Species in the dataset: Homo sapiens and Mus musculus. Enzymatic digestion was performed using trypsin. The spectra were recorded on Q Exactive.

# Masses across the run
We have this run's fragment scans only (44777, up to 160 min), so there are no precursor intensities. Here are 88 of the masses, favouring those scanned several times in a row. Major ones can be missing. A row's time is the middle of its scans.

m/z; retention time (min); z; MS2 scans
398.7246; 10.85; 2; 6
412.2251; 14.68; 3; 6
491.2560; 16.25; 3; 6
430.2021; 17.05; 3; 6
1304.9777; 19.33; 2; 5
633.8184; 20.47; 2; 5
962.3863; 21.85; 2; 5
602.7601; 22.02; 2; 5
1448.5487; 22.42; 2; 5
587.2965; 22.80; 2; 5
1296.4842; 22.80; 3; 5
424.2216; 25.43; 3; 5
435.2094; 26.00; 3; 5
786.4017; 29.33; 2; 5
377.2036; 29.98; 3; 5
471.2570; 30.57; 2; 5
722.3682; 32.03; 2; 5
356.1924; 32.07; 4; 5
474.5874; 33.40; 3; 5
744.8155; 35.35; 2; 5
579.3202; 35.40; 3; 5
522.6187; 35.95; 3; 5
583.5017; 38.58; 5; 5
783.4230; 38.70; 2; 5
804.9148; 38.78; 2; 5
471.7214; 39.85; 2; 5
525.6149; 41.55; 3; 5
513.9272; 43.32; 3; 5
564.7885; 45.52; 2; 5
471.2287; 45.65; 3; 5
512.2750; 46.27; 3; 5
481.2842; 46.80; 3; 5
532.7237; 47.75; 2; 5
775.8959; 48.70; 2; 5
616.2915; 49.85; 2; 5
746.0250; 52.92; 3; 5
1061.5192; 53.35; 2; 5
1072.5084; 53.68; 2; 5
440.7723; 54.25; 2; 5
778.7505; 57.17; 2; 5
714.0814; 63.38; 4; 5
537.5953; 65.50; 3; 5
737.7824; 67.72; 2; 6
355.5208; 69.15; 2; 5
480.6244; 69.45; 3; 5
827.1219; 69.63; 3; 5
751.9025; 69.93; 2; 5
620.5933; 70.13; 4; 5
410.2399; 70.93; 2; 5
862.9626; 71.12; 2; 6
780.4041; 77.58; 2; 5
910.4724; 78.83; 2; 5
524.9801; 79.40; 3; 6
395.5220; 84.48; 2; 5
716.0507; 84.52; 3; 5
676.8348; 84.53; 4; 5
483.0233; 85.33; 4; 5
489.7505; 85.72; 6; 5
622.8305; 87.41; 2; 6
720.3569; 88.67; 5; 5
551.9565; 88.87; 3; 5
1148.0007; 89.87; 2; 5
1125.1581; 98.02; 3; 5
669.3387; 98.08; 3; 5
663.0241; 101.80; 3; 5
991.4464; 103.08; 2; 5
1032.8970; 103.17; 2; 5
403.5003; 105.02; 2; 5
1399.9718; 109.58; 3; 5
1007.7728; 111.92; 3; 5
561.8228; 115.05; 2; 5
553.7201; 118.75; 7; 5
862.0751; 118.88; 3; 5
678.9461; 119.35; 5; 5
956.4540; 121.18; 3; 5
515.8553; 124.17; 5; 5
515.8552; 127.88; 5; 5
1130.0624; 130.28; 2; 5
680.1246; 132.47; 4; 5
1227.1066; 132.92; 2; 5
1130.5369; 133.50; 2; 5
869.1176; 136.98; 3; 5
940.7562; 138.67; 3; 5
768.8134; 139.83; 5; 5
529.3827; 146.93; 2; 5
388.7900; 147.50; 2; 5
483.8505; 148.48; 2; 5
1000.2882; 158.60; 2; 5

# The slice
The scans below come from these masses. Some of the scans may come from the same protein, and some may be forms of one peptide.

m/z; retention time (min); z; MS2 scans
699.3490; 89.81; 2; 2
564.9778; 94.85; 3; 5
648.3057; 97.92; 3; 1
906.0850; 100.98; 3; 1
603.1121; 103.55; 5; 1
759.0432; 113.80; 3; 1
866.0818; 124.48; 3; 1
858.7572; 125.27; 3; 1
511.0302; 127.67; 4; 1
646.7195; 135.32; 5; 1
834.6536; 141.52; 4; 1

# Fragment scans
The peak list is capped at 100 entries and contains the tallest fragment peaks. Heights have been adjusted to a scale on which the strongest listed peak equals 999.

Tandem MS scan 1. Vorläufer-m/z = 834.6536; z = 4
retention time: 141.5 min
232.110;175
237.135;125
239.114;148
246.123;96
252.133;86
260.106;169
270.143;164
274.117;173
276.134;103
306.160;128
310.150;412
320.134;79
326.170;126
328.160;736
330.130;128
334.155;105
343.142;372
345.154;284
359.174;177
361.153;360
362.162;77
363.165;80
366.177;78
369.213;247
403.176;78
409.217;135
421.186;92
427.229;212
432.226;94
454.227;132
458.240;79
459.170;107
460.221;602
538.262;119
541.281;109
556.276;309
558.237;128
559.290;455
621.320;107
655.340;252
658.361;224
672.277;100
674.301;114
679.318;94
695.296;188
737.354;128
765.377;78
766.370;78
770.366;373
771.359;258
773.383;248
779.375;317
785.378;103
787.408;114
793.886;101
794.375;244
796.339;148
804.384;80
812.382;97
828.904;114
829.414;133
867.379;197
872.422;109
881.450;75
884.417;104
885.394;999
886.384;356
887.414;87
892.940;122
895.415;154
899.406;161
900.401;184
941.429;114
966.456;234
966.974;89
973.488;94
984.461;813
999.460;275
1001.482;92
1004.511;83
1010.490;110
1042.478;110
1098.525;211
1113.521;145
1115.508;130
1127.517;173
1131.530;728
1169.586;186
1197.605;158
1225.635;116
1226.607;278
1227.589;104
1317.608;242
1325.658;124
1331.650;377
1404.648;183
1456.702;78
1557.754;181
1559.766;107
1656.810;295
Fragment ions:
328.160,y3
427.229,y4
556.276,y5
655.340,y6
770.366,y7
885.394,y8
984.461,y9
1131.530,y10
1317.608,y11
1404.648,y12
361.153,b3
460.221,b4
559.290,b5
658.361,b6
773.383,b7
1331.650,b12
1557.754,b14
779.375,b14(2+)
1656.810,b15
828.904,b15(2+)
892.940,b16(2+)
310.150,y3-H2O
409.217,y4-H2O
538.262,y5-H2O
867.379,y8-H2O
1113.521,y10-H2O
343.142,b3-H2O
541.281,b5-H2O
1001.482,b18-NH3(2+)
432.226,a4
232.110,internal C[Carbamidomethyl]V-CO
237.135,internal VH
239.114,internal HT
246.123,internal SW-CO
260.106,internal C[Carbamidomethyl]V
274.117,internal SW
276.134,internal QF
306.160,internal WF-CO
326.170,internal PEV
330.130,internal VDD
334.155,internal WF
345.154,internal QFS-H2O
359.174,internal C[Carbamidomethyl]VV
363.165,internal QFS
366.177,internal EVH
403.176,internal FSW-H2O
421.186,internal FSW
454.227,internal PEVQ
458.240,internal C[Carbamidomethyl]VVV
459.170,internal DDVE
Proposed peptide: VTC[Carbamidomethyl]VVVDISKDDPEVQFSWFVDDVEVHTA
Probability: 99%
Protein: Ig gamma-1 chain C region secreted form (Ighg1, P01868, Mus musculus)

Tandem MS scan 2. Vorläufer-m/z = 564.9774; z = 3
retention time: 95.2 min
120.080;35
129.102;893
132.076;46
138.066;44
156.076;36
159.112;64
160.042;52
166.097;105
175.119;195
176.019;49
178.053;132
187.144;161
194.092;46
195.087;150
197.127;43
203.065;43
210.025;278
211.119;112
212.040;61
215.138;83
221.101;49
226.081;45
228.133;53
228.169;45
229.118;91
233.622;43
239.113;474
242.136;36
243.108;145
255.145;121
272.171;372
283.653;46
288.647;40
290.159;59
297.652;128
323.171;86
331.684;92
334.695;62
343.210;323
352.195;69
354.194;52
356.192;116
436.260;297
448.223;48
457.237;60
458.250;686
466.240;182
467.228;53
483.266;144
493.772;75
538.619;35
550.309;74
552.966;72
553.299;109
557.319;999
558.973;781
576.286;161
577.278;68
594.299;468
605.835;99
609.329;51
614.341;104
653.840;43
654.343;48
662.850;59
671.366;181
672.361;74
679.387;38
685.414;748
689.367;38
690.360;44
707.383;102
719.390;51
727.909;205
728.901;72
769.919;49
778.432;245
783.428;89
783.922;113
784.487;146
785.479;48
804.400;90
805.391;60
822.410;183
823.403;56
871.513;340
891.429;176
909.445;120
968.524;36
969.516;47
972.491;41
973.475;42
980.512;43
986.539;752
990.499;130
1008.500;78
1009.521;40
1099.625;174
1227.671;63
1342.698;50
Fragment ions:
175.119,y1
272.171,y2
458.250,y3
557.319,y4
685.414,y5
343.210,y5(2+)
784.487,y6
871.513,y7
436.260,y7(2+)
986.539,y8
493.772,y8(2+)
1099.625,y9
550.309,y9(2+)
1227.671,y10
614.341,y10(2+)
671.366,y11(2+)
727.909,y12(2+)
778.432,y13(2+)
239.113,b2
352.195,b3
466.240,b4
233.622,b4(2+)
594.299,b5
297.652,b5(2+)
707.383,b6
354.194,b6(2+)
822.410,b7
909.445,b8
1008.500,b9
255.145,y2-NH3
334.695,y5-NH3(2+)
968.524,y8-H2O
969.516,y8-NH3
605.835,y10-NH3(2+)
662.850,y11-NH3(2+)
719.390,y12-NH3(2+)
769.919,y13-NH3(2+)
221.101,b2-H2O
576.286,b5-H2O
288.647,b5-H2O(2+)
689.367,b6-H2O
690.360,b6-NH3
804.400,b7-H2O
891.429,b8-H2O
990.499,b9-H2O
609.329,b11-H2O(2+)
211.119,a2
679.387,a6
980.512,a9
558.973,prec-H2O(3+)
187.144,internal TL-CO
197.127,internal TL-H2O
203.065,internal DS
215.138,internal TL
228.133,internal LN
228.169,internal VK
229.118,internal ID
243.108,internal NQ
356.192,internal LNQ
457.237,internal TLNQ
Proposed peptide: HTLNQIDSVKVWPR
Probability: 99%
Protein: Alpha-2-HS-glycoprotein (AHSG, P12763, Bos taurus), a common contaminant

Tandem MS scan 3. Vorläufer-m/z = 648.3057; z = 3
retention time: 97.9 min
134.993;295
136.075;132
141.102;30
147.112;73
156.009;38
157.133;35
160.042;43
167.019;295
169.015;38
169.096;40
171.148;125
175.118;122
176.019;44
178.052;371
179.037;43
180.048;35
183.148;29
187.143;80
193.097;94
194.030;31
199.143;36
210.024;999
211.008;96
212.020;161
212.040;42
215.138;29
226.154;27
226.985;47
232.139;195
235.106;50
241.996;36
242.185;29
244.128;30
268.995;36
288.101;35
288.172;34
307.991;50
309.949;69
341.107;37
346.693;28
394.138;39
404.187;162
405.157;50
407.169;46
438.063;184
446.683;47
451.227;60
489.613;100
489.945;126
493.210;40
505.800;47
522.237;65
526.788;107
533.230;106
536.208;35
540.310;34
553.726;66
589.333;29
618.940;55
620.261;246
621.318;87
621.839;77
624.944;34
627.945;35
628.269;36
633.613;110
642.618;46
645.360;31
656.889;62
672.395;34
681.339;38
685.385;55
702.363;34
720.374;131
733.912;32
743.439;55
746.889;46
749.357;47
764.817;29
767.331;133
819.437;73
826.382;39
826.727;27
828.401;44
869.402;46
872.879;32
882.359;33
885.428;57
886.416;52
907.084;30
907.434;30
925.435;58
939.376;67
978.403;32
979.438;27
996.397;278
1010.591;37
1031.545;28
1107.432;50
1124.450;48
Fragment ions:
175.118,y1
232.139,y2
404.187,y4
533.230,y5
620.261,y6
767.331,y7
882.359,y8
939.376,y9
996.397,y10
1124.450,y11
872.879,y16(2+)
199.143,b2
589.333,b5
720.374,b6
819.437,b7
1107.432,y11-NH3
553.726,y11-H2O(2+)
702.363,b6-H2O
171.148,a2
493.210,internal DFMV
522.237,internal KDFM
Proposed peptide: VVKDFMVQGGDFSEGN[Deamidated]GR
Probability: 98%
Protein: Peptidyl-prolyl cis-trans isomerase G (PPIG, Q13427, Homo sapiens)

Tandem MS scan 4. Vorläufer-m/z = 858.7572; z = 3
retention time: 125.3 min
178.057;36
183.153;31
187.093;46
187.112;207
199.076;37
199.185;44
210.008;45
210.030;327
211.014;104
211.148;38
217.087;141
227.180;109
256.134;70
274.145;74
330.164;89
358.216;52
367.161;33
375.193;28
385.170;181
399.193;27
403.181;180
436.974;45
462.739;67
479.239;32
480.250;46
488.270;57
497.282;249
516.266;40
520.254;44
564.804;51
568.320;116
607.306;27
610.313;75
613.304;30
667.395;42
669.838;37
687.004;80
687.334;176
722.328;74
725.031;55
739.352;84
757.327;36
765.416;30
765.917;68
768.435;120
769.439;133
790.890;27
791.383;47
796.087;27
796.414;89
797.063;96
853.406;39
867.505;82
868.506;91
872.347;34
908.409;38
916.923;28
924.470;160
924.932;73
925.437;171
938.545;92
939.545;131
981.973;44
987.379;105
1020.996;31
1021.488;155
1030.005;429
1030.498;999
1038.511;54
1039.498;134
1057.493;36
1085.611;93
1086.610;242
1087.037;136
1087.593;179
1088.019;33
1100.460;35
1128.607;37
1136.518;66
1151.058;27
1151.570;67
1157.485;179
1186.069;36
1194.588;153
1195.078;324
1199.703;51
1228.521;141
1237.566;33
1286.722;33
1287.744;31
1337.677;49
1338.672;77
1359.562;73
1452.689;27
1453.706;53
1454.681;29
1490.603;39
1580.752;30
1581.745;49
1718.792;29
Fragment ions:
610.313,y4
739.352,y5
924.470,y7
462.739,y7(2+)
1038.511,y8
1337.677,y10
1452.689,y11
1580.752,y12
790.890,y12(2+)
924.932,y14(2+)
1030.005,y16(2+)
1151.058,y18(2+)
1194.588,y19(2+)
403.181,b4
516.266,b5
722.328,y5-NH3
1021.488,y8-NH3
1020.996,y16-H2O(2+)
1186.069,y19-NH3(2+)
385.170,b4-H2O
488.270,a5
330.164,internal SEL
479.239,internal PIMH
1030.498,y16(2+)+i
1151.570,y18(2+)+i
1338.672,y10+i
1581.745,y12+i
Proposed peptide: SVSELPIMHQDWLNGKEFKC[Carbamidomethyl]R
Probability: 99%
Protein: Ig gamma-1 chain C region secreted form (Ighg1, P01868, Mus musculus)
Probable co-eluting peptide: SSGPTSLFAVTVAPPGAR (2+, m/z 857.96): y5 497.282, y6 568.320, y8 768.435, y9 867.505, y10 938.545, y11 1085.611

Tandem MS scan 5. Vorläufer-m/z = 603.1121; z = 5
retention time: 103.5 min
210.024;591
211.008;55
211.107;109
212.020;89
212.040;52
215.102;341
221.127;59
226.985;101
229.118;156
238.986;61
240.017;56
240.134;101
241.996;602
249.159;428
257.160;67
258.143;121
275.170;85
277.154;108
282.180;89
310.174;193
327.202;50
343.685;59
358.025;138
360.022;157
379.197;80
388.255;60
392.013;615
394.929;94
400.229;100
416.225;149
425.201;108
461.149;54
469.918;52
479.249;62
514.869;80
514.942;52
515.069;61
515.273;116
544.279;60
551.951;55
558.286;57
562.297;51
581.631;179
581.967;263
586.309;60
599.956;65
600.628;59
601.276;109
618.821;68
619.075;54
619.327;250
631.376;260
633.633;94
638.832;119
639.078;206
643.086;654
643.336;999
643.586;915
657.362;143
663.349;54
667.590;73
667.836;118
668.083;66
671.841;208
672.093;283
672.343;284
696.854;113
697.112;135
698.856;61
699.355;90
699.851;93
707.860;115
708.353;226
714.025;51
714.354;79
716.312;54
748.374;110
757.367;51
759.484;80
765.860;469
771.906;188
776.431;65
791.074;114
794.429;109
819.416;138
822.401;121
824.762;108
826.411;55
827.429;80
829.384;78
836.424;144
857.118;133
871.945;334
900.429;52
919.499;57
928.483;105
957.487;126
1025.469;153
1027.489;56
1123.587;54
Fragment ions:
275.170,y2
388.255,y3
631.376,y6
919.499,y8
1123.587,y10
562.297,y10(2+)
707.860,y12(2+)
771.906,y13(2+)
514.942,y13(3+)
836.424,y14(2+)
871.945,y15(2+)
581.631,y15(3+)
928.483,y16(2+)
619.327,y16(3+)
748.374,y19(3+)
791.074,y20(3+)
824.762,y21(3+)
857.118,y22(3+)
229.118,b2
257.160,y2-H2O
258.143,y2-NH3
698.856,y12-H2O(2+)
699.355,y12-NH3(2+)
827.429,y14-H2O(2+)
211.107,b2-H2O
310.174,b3-H2O
425.201,b4-H2O
1025.469,b9-H2O
327.202,internal PTK
601.276,internal PTKC[Carbamidomethyl]N
714.354,internal PTKC[Carbamidomethyl]NL
581.967,y15(3+)+i
699.851,y12-NH3(2+)+i
Proposed peptide: EVVDPTKC[Carbamidomethyl]NLLAEKQYGFC[Carbamidomethyl]KGSVIQK
Probability: 99%
Protein: Alpha-2-HS-glycoprotein (AHSG, P12763, Bos taurus), a common contaminant
Probable co-eluting peptide: YLDEDTIYHLQPSGR (3+, m/z 602.96): b2 277.154, y4 416.225, y5 544.279, y6 657.362, y7 794.429, y8 957.487

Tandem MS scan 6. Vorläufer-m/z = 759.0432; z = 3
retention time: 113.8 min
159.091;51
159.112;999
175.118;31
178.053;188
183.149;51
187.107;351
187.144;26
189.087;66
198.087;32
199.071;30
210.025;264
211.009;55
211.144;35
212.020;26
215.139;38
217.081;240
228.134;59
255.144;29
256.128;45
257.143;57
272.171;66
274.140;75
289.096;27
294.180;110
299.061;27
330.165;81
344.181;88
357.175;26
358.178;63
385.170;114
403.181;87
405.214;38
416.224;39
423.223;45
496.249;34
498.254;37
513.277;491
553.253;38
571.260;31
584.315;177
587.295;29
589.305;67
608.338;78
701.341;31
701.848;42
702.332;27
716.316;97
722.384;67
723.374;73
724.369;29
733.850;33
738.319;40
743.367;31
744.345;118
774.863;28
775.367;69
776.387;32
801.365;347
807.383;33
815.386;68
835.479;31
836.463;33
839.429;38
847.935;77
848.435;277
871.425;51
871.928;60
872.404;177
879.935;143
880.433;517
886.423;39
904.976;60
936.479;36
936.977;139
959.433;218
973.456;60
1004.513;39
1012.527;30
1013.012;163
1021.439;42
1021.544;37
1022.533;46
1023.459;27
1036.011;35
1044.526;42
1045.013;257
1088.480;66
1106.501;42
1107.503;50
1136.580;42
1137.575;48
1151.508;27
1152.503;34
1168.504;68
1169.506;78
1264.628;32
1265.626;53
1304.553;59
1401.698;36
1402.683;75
Relative to scan 4, the neutral mass is about 299.14 Da lighter. Recurring here: that scan's b4. Moved by the same mass, divided by the ion's charge: that scan's y14(2+) to 775.367 (y12(2+) here), y16(2+) to 880.433 (y14(2+) here), y19(2+) to 1045.013 (y17(2+) here).
Fragment ions:
294.180,y2
423.223,y3
608.338,y5
723.374,y6
836.463,y7
1022.533,y8
1137.575,y9
1265.626,y10
1402.683,y11
701.848,y11(2+)
775.367,y12(2+)
880.433,y14(2+)
936.977,y15(2+)
1045.013,y17(2+)
187.107,b2
274.140,b3
403.181,b4
405.214,y3-H2O
1004.513,y8-H2O
743.367,y12-CH4SO(2+)
848.435,y14-CH4SO(2+)
871.425,y14-H2O(2+)
871.928,y14-NH3(2+)
904.976,y15-CH4SO(2+)
1013.012,y17-CH4SO(2+)
1036.011,y17-H2O(2+)
256.128,b3-H2O
385.170,b4-H2O
498.254,b5-H2O
159.112,a2
159.091,W immonium
Proposed peptide: SVSELPIM[Oxidation]HQDWLN[Deamidated]GKEFK
Probability: 95%
Protein: Ig gamma-1 chain C region secreted form (Ighg1, P01868, Mus musculus)

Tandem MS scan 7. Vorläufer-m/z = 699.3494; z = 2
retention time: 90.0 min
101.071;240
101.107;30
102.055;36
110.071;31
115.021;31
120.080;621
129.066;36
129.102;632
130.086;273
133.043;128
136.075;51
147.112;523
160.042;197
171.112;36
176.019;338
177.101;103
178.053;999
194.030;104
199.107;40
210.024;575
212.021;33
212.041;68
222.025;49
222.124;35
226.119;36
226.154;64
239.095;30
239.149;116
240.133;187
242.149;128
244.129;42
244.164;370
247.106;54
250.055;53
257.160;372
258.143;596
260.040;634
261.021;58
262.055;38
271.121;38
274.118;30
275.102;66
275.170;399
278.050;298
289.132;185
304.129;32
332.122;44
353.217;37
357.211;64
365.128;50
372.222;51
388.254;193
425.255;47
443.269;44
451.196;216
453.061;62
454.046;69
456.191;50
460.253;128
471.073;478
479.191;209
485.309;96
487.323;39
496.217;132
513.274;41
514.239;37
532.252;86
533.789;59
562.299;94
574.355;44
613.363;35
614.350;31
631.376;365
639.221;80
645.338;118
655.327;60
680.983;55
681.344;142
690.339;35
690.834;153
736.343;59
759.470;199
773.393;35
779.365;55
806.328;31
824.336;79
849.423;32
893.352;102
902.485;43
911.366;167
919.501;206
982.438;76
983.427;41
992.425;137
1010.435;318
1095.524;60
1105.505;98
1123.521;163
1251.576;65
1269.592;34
Compared with scan 5, the neutral mass is about 1613.84 Da lighter. Recurring here: that scan's y2, y3, y6, y8 and y10(2+).
Fragment ions:
147.112,y1
275.170,y2
388.254,y3
487.323,y4
574.355,y5
631.376,y6
759.470,y7
919.501,y8
460.253,y8(2+)
533.789,y9(2+)
562.299,y10(2+)
275.102,b2
332.122,b3
479.191,b4
639.221,b5
824.336,b7
911.366,b8
456.191,b8(2+)
1010.435,b9
1123.521,b10
1251.576,b11
129.102,y1-H2O
130.086,y1-NH3
257.160,y2-H2O
258.143,y2-NH3
613.363,y6-H2O
614.350,y6-NH3
806.328,b7-H2O
893.352,b8-H2O
992.425,b9-H2O
1105.505,b10-H2O
247.106,a2
304.129,a3
451.196,a4
982.438,a9
1095.524,a10
690.339,prec-H2O(2+)
690.834,prec-NH3(2+)
226.119,internal GSV-H2O
244.129,internal GSV
357.211,internal GSVI
365.128,internal GFC[Carbamidomethyl]
372.222,internal KGSV
101.071,Q immonium
101.107,K immonium
120.080,F immonium
133.043,C(cam) immonium
136.075,Y immonium
Proposed peptide: [Gln->pyro-Glu]-QYGFC[Carbamidomethyl]KGSVIQK
Probability: 99%
Protein: Alpha-2-HS-glycoprotein (AHSG, P12763, Bos taurus), a common contaminant

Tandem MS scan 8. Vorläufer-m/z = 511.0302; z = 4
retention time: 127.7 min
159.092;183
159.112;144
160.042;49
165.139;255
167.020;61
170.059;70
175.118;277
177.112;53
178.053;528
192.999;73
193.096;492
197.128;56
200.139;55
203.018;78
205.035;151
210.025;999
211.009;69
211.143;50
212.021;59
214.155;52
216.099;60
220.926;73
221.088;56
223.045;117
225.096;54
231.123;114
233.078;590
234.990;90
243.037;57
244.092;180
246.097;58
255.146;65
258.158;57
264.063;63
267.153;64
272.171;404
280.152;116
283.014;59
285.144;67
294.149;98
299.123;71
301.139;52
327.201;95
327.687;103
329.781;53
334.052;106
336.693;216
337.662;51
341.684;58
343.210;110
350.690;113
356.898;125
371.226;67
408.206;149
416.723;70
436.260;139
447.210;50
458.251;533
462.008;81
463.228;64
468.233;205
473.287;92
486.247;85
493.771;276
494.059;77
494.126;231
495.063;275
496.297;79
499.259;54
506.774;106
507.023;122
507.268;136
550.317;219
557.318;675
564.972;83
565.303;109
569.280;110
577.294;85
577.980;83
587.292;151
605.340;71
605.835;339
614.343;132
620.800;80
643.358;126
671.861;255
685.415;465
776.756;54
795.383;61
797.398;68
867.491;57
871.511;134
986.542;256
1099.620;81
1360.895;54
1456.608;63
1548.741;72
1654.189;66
Compared with scan 2, this peptide measures about 348.18 Da heavier. The peaks in common include that scan's y5(2+), y7, y7(2+), y8, y8(2+), y9, y9(2+) and y10(2+). Moved by the same mass: that scan's b2 to 587.292 (b5 here).
Fragment ions:
175.118,y1
272.171,y2
458.251,y3
557.318,y4
685.415,y5
343.210,y5(2+)
871.511,y7
436.260,y7(2+)
986.542,y8
493.771,y8(2+)
1099.620,y9
550.317,y9(2+)
614.343,y10(2+)
564.972,y14(3+)
221.088,b2
486.247,b4
587.292,b5
294.149,b5(2+)
350.690,b6(2+)
255.146,y2-NH3
605.340,y10-H2O(2+)
605.835,y10-NH3(2+)
468.233,b4-H2O
569.280,b5-H2O
285.144,b5-H2O(2+)
341.684,b6-H2O(2+)
797.398,b7-NH3
463.228,b8-NH3(2+)
620.800,b11-NH3(2+)
193.096,a2
506.774,prec-NH3(4+)
159.092,W immonium
507.023,prec-NH3(4+)+i
565.303,y14(3+)+i
Proposed peptide: GYKHTLNQIDSVKVWPR
Probability: 99%
Protein: Alpha-2-HS-glycoprotein (AHSG, P12763, Bos taurus), a common contaminant

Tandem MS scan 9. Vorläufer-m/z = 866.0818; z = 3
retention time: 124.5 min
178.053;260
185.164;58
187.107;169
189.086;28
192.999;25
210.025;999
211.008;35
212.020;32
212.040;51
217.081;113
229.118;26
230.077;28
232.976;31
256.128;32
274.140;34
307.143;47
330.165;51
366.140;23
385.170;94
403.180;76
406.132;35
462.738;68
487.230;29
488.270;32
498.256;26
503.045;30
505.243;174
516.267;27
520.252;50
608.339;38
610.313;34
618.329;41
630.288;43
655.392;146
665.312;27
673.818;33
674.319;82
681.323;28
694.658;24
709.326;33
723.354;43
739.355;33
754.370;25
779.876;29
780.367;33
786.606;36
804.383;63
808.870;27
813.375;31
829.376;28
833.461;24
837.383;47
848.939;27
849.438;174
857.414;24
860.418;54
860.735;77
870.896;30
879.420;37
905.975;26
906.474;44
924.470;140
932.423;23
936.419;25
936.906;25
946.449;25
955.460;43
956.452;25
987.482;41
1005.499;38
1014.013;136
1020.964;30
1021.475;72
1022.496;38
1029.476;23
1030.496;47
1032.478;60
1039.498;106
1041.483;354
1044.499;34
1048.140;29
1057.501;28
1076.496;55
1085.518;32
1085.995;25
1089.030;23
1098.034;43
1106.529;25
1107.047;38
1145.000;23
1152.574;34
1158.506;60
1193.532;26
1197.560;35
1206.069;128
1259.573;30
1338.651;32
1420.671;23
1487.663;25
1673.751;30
Fragment ions: nothing assigned
Proposed peptide: unidentified

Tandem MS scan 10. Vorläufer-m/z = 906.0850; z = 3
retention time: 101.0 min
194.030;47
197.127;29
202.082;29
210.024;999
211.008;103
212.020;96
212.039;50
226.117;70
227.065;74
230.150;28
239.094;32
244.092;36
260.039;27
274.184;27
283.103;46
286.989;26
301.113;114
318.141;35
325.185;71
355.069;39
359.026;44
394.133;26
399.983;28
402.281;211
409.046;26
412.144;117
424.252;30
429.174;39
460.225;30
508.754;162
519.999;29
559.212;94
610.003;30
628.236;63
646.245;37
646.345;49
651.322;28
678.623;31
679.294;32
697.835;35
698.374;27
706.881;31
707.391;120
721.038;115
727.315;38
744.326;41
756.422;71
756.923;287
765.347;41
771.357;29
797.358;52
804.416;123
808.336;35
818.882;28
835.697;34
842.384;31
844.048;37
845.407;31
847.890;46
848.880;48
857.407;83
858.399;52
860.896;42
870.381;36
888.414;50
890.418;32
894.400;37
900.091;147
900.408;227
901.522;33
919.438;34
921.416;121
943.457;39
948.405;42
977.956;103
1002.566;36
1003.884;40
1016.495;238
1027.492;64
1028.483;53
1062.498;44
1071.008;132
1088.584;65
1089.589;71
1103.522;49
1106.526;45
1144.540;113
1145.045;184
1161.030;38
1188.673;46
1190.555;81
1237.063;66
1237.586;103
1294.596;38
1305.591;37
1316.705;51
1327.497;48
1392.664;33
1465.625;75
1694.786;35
Fragment ions:
402.281,y3
646.345,y5
804.416,y7
919.438,y8
460.225,y8(2+)
1016.495,y9
508.754,y9(2+)
1103.522,y10
1190.555,y11
1305.591,y12
1465.625,y13
797.358,y14(2+)
847.890,y15(2+)
921.416,y16(2+)
977.956,y17(2+)
1027.492,y18(2+)
1071.008,y19(2+)
1144.540,y20(2+)
1294.596,y23(2+)
244.092,b2
301.113,b3
429.174,b4
1062.498,y19-NH3(2+)
227.065,b2-NH3
283.103,b3-H2O
412.144,b4-NH3
559.212,b5-NH3
646.245,b6-NH3
744.326,b7-H2O
857.407,b8-H2O
858.399,b8-NH3
948.405,b17-NH3(2+)
900.091,prec-H2O(3+)
900.408,prec-NH3(3+)
230.150,internal TK
1145.045,y20(2+)+i
Proposed peptide: QDGQFSVLFTKC[Carbamidomethyl]DSSPDSAEDVRK
Probability: 99%
Protein: Alpha-2-HS-glycoprotein (AHSG, P12763, Bos taurus), a common contaminant

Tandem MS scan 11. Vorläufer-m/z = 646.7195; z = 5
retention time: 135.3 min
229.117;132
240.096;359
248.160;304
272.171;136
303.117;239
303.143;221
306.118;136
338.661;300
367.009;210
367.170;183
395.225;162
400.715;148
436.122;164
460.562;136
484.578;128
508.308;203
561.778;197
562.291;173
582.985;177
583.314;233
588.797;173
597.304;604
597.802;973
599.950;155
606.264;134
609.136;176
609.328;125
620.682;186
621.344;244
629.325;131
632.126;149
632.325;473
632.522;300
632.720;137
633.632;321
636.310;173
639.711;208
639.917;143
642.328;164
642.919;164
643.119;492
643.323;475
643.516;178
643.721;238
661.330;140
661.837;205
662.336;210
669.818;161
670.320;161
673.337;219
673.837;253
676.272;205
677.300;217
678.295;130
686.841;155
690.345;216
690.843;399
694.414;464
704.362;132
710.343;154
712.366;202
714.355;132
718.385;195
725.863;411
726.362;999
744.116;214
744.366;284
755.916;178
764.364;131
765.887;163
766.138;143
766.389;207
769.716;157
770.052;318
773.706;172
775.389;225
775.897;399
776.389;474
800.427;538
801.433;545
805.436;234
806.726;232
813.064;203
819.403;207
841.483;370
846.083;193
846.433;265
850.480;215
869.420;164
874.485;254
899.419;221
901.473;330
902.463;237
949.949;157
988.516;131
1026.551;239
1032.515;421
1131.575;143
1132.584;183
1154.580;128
Fragment ions:
248.160,y2
395.225,y3
508.308,y4
694.414,y6
841.483,y7
1026.551,y9
755.916,y13(2+)
805.436,y14(2+)
582.985,y15(3+)
620.682,y16(3+)
712.366,y18(3+)
769.716,y20(3+)
869.420,y23(3+)
562.291,y10-H2O(2+)
240.096,b2-NH3
606.264,b5-NH3
303.143,b5-H2O(2+)
677.300,b6-NH3
338.661,b6-H2O(2+)
775.389,b7-H2O
676.272,b12-H2O(2+)
642.919,prec-H2O(5+)
643.119,prec-NH3(5+)
367.170,internal TQH
583.314,y15(3+)+i
643.323,prec-NH3(5+)+i
770.052,y20(3+)+i
776.389,b7-H2O+i
Proposed peptide: QQTQHAVEGDC[Carbamidomethyl]DIHVLKQDGQFSVLFTK isolated at M+1
Probability: 55%
Alternatives: QQTQHAVEGDC[Carbamidomethyl]DIHVLKQ[Deamidated]DGQFSVLFTK 15%; QQTQ[Deamidated]HAVEGDC[Carbamidomethyl]DIHVLKQDGQFSVLFTK 5%; another sequence or form 25%
Protein: Alpha-2-HS-glycoprotein (AHSG, P12763, Bos taurus), a common contaminant, if the peptide is right

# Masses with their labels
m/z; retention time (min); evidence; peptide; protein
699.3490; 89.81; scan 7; [Gln->pyro-Glu]-QYGFC[Carbamidomethyl]KGSVIQK; AHSG of Bos taurus, a contaminant
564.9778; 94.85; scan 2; HTLNQIDSVKVWPR; AHSG of Bos taurus, a contaminant
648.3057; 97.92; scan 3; VVKDFMVQGGDFSEGN[Deamidated]GR; PPIG
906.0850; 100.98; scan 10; QDGQFSVLFTKC[Carbamidomethyl]DSSPDSAEDVRK; AHSG of Bos taurus, a contaminant
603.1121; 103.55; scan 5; EVVDPTKC[Carbamidomethyl]NLLAEKQYGFC[Carbamidomethyl]KGSVIQK; AHSG of Bos taurus, a contaminant
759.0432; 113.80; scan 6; SVSELPIM[Oxidation]HQDWLN[Deamidated]GKEFK; Ighg1
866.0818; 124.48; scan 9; unknown; -
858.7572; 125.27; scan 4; SVSELPIMHQDWLNGKEFKC[Carbamidomethyl]R; Ighg1
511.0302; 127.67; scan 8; GYKHTLNQIDSVKVWPR; AHSG of Bos taurus, a contaminant
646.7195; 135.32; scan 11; QQTQHAVEGDC[Carbamidomethyl]DIHVLKQDGQFSVLFTK isolated at M+1 (uncertain); AHSG of Bos taurus, a contaminant, if the peptide is right
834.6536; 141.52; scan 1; VTC[Carbamidomethyl]VVVDISKDDPEVQFSWFVDDVEVHTA; Ighg1

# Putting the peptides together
- Scans 1, 4 and 6: 3 peptides of Ig gamma-1 chain C region secreted form (Ighg1, P01868, Mus musculus). These scans cover residues 136-164 and 179-199 of its 324 residues.
- Scans 2, 5, 7, 8 and 10: 5 peptides of Alpha-2-HS-glycoprotein (AHSG, P12763, Bos taurus), a common contaminant. These scans cover residues 55-71, 121-144 and 212-237 of its 359 residues. Scan 11 may belong here too.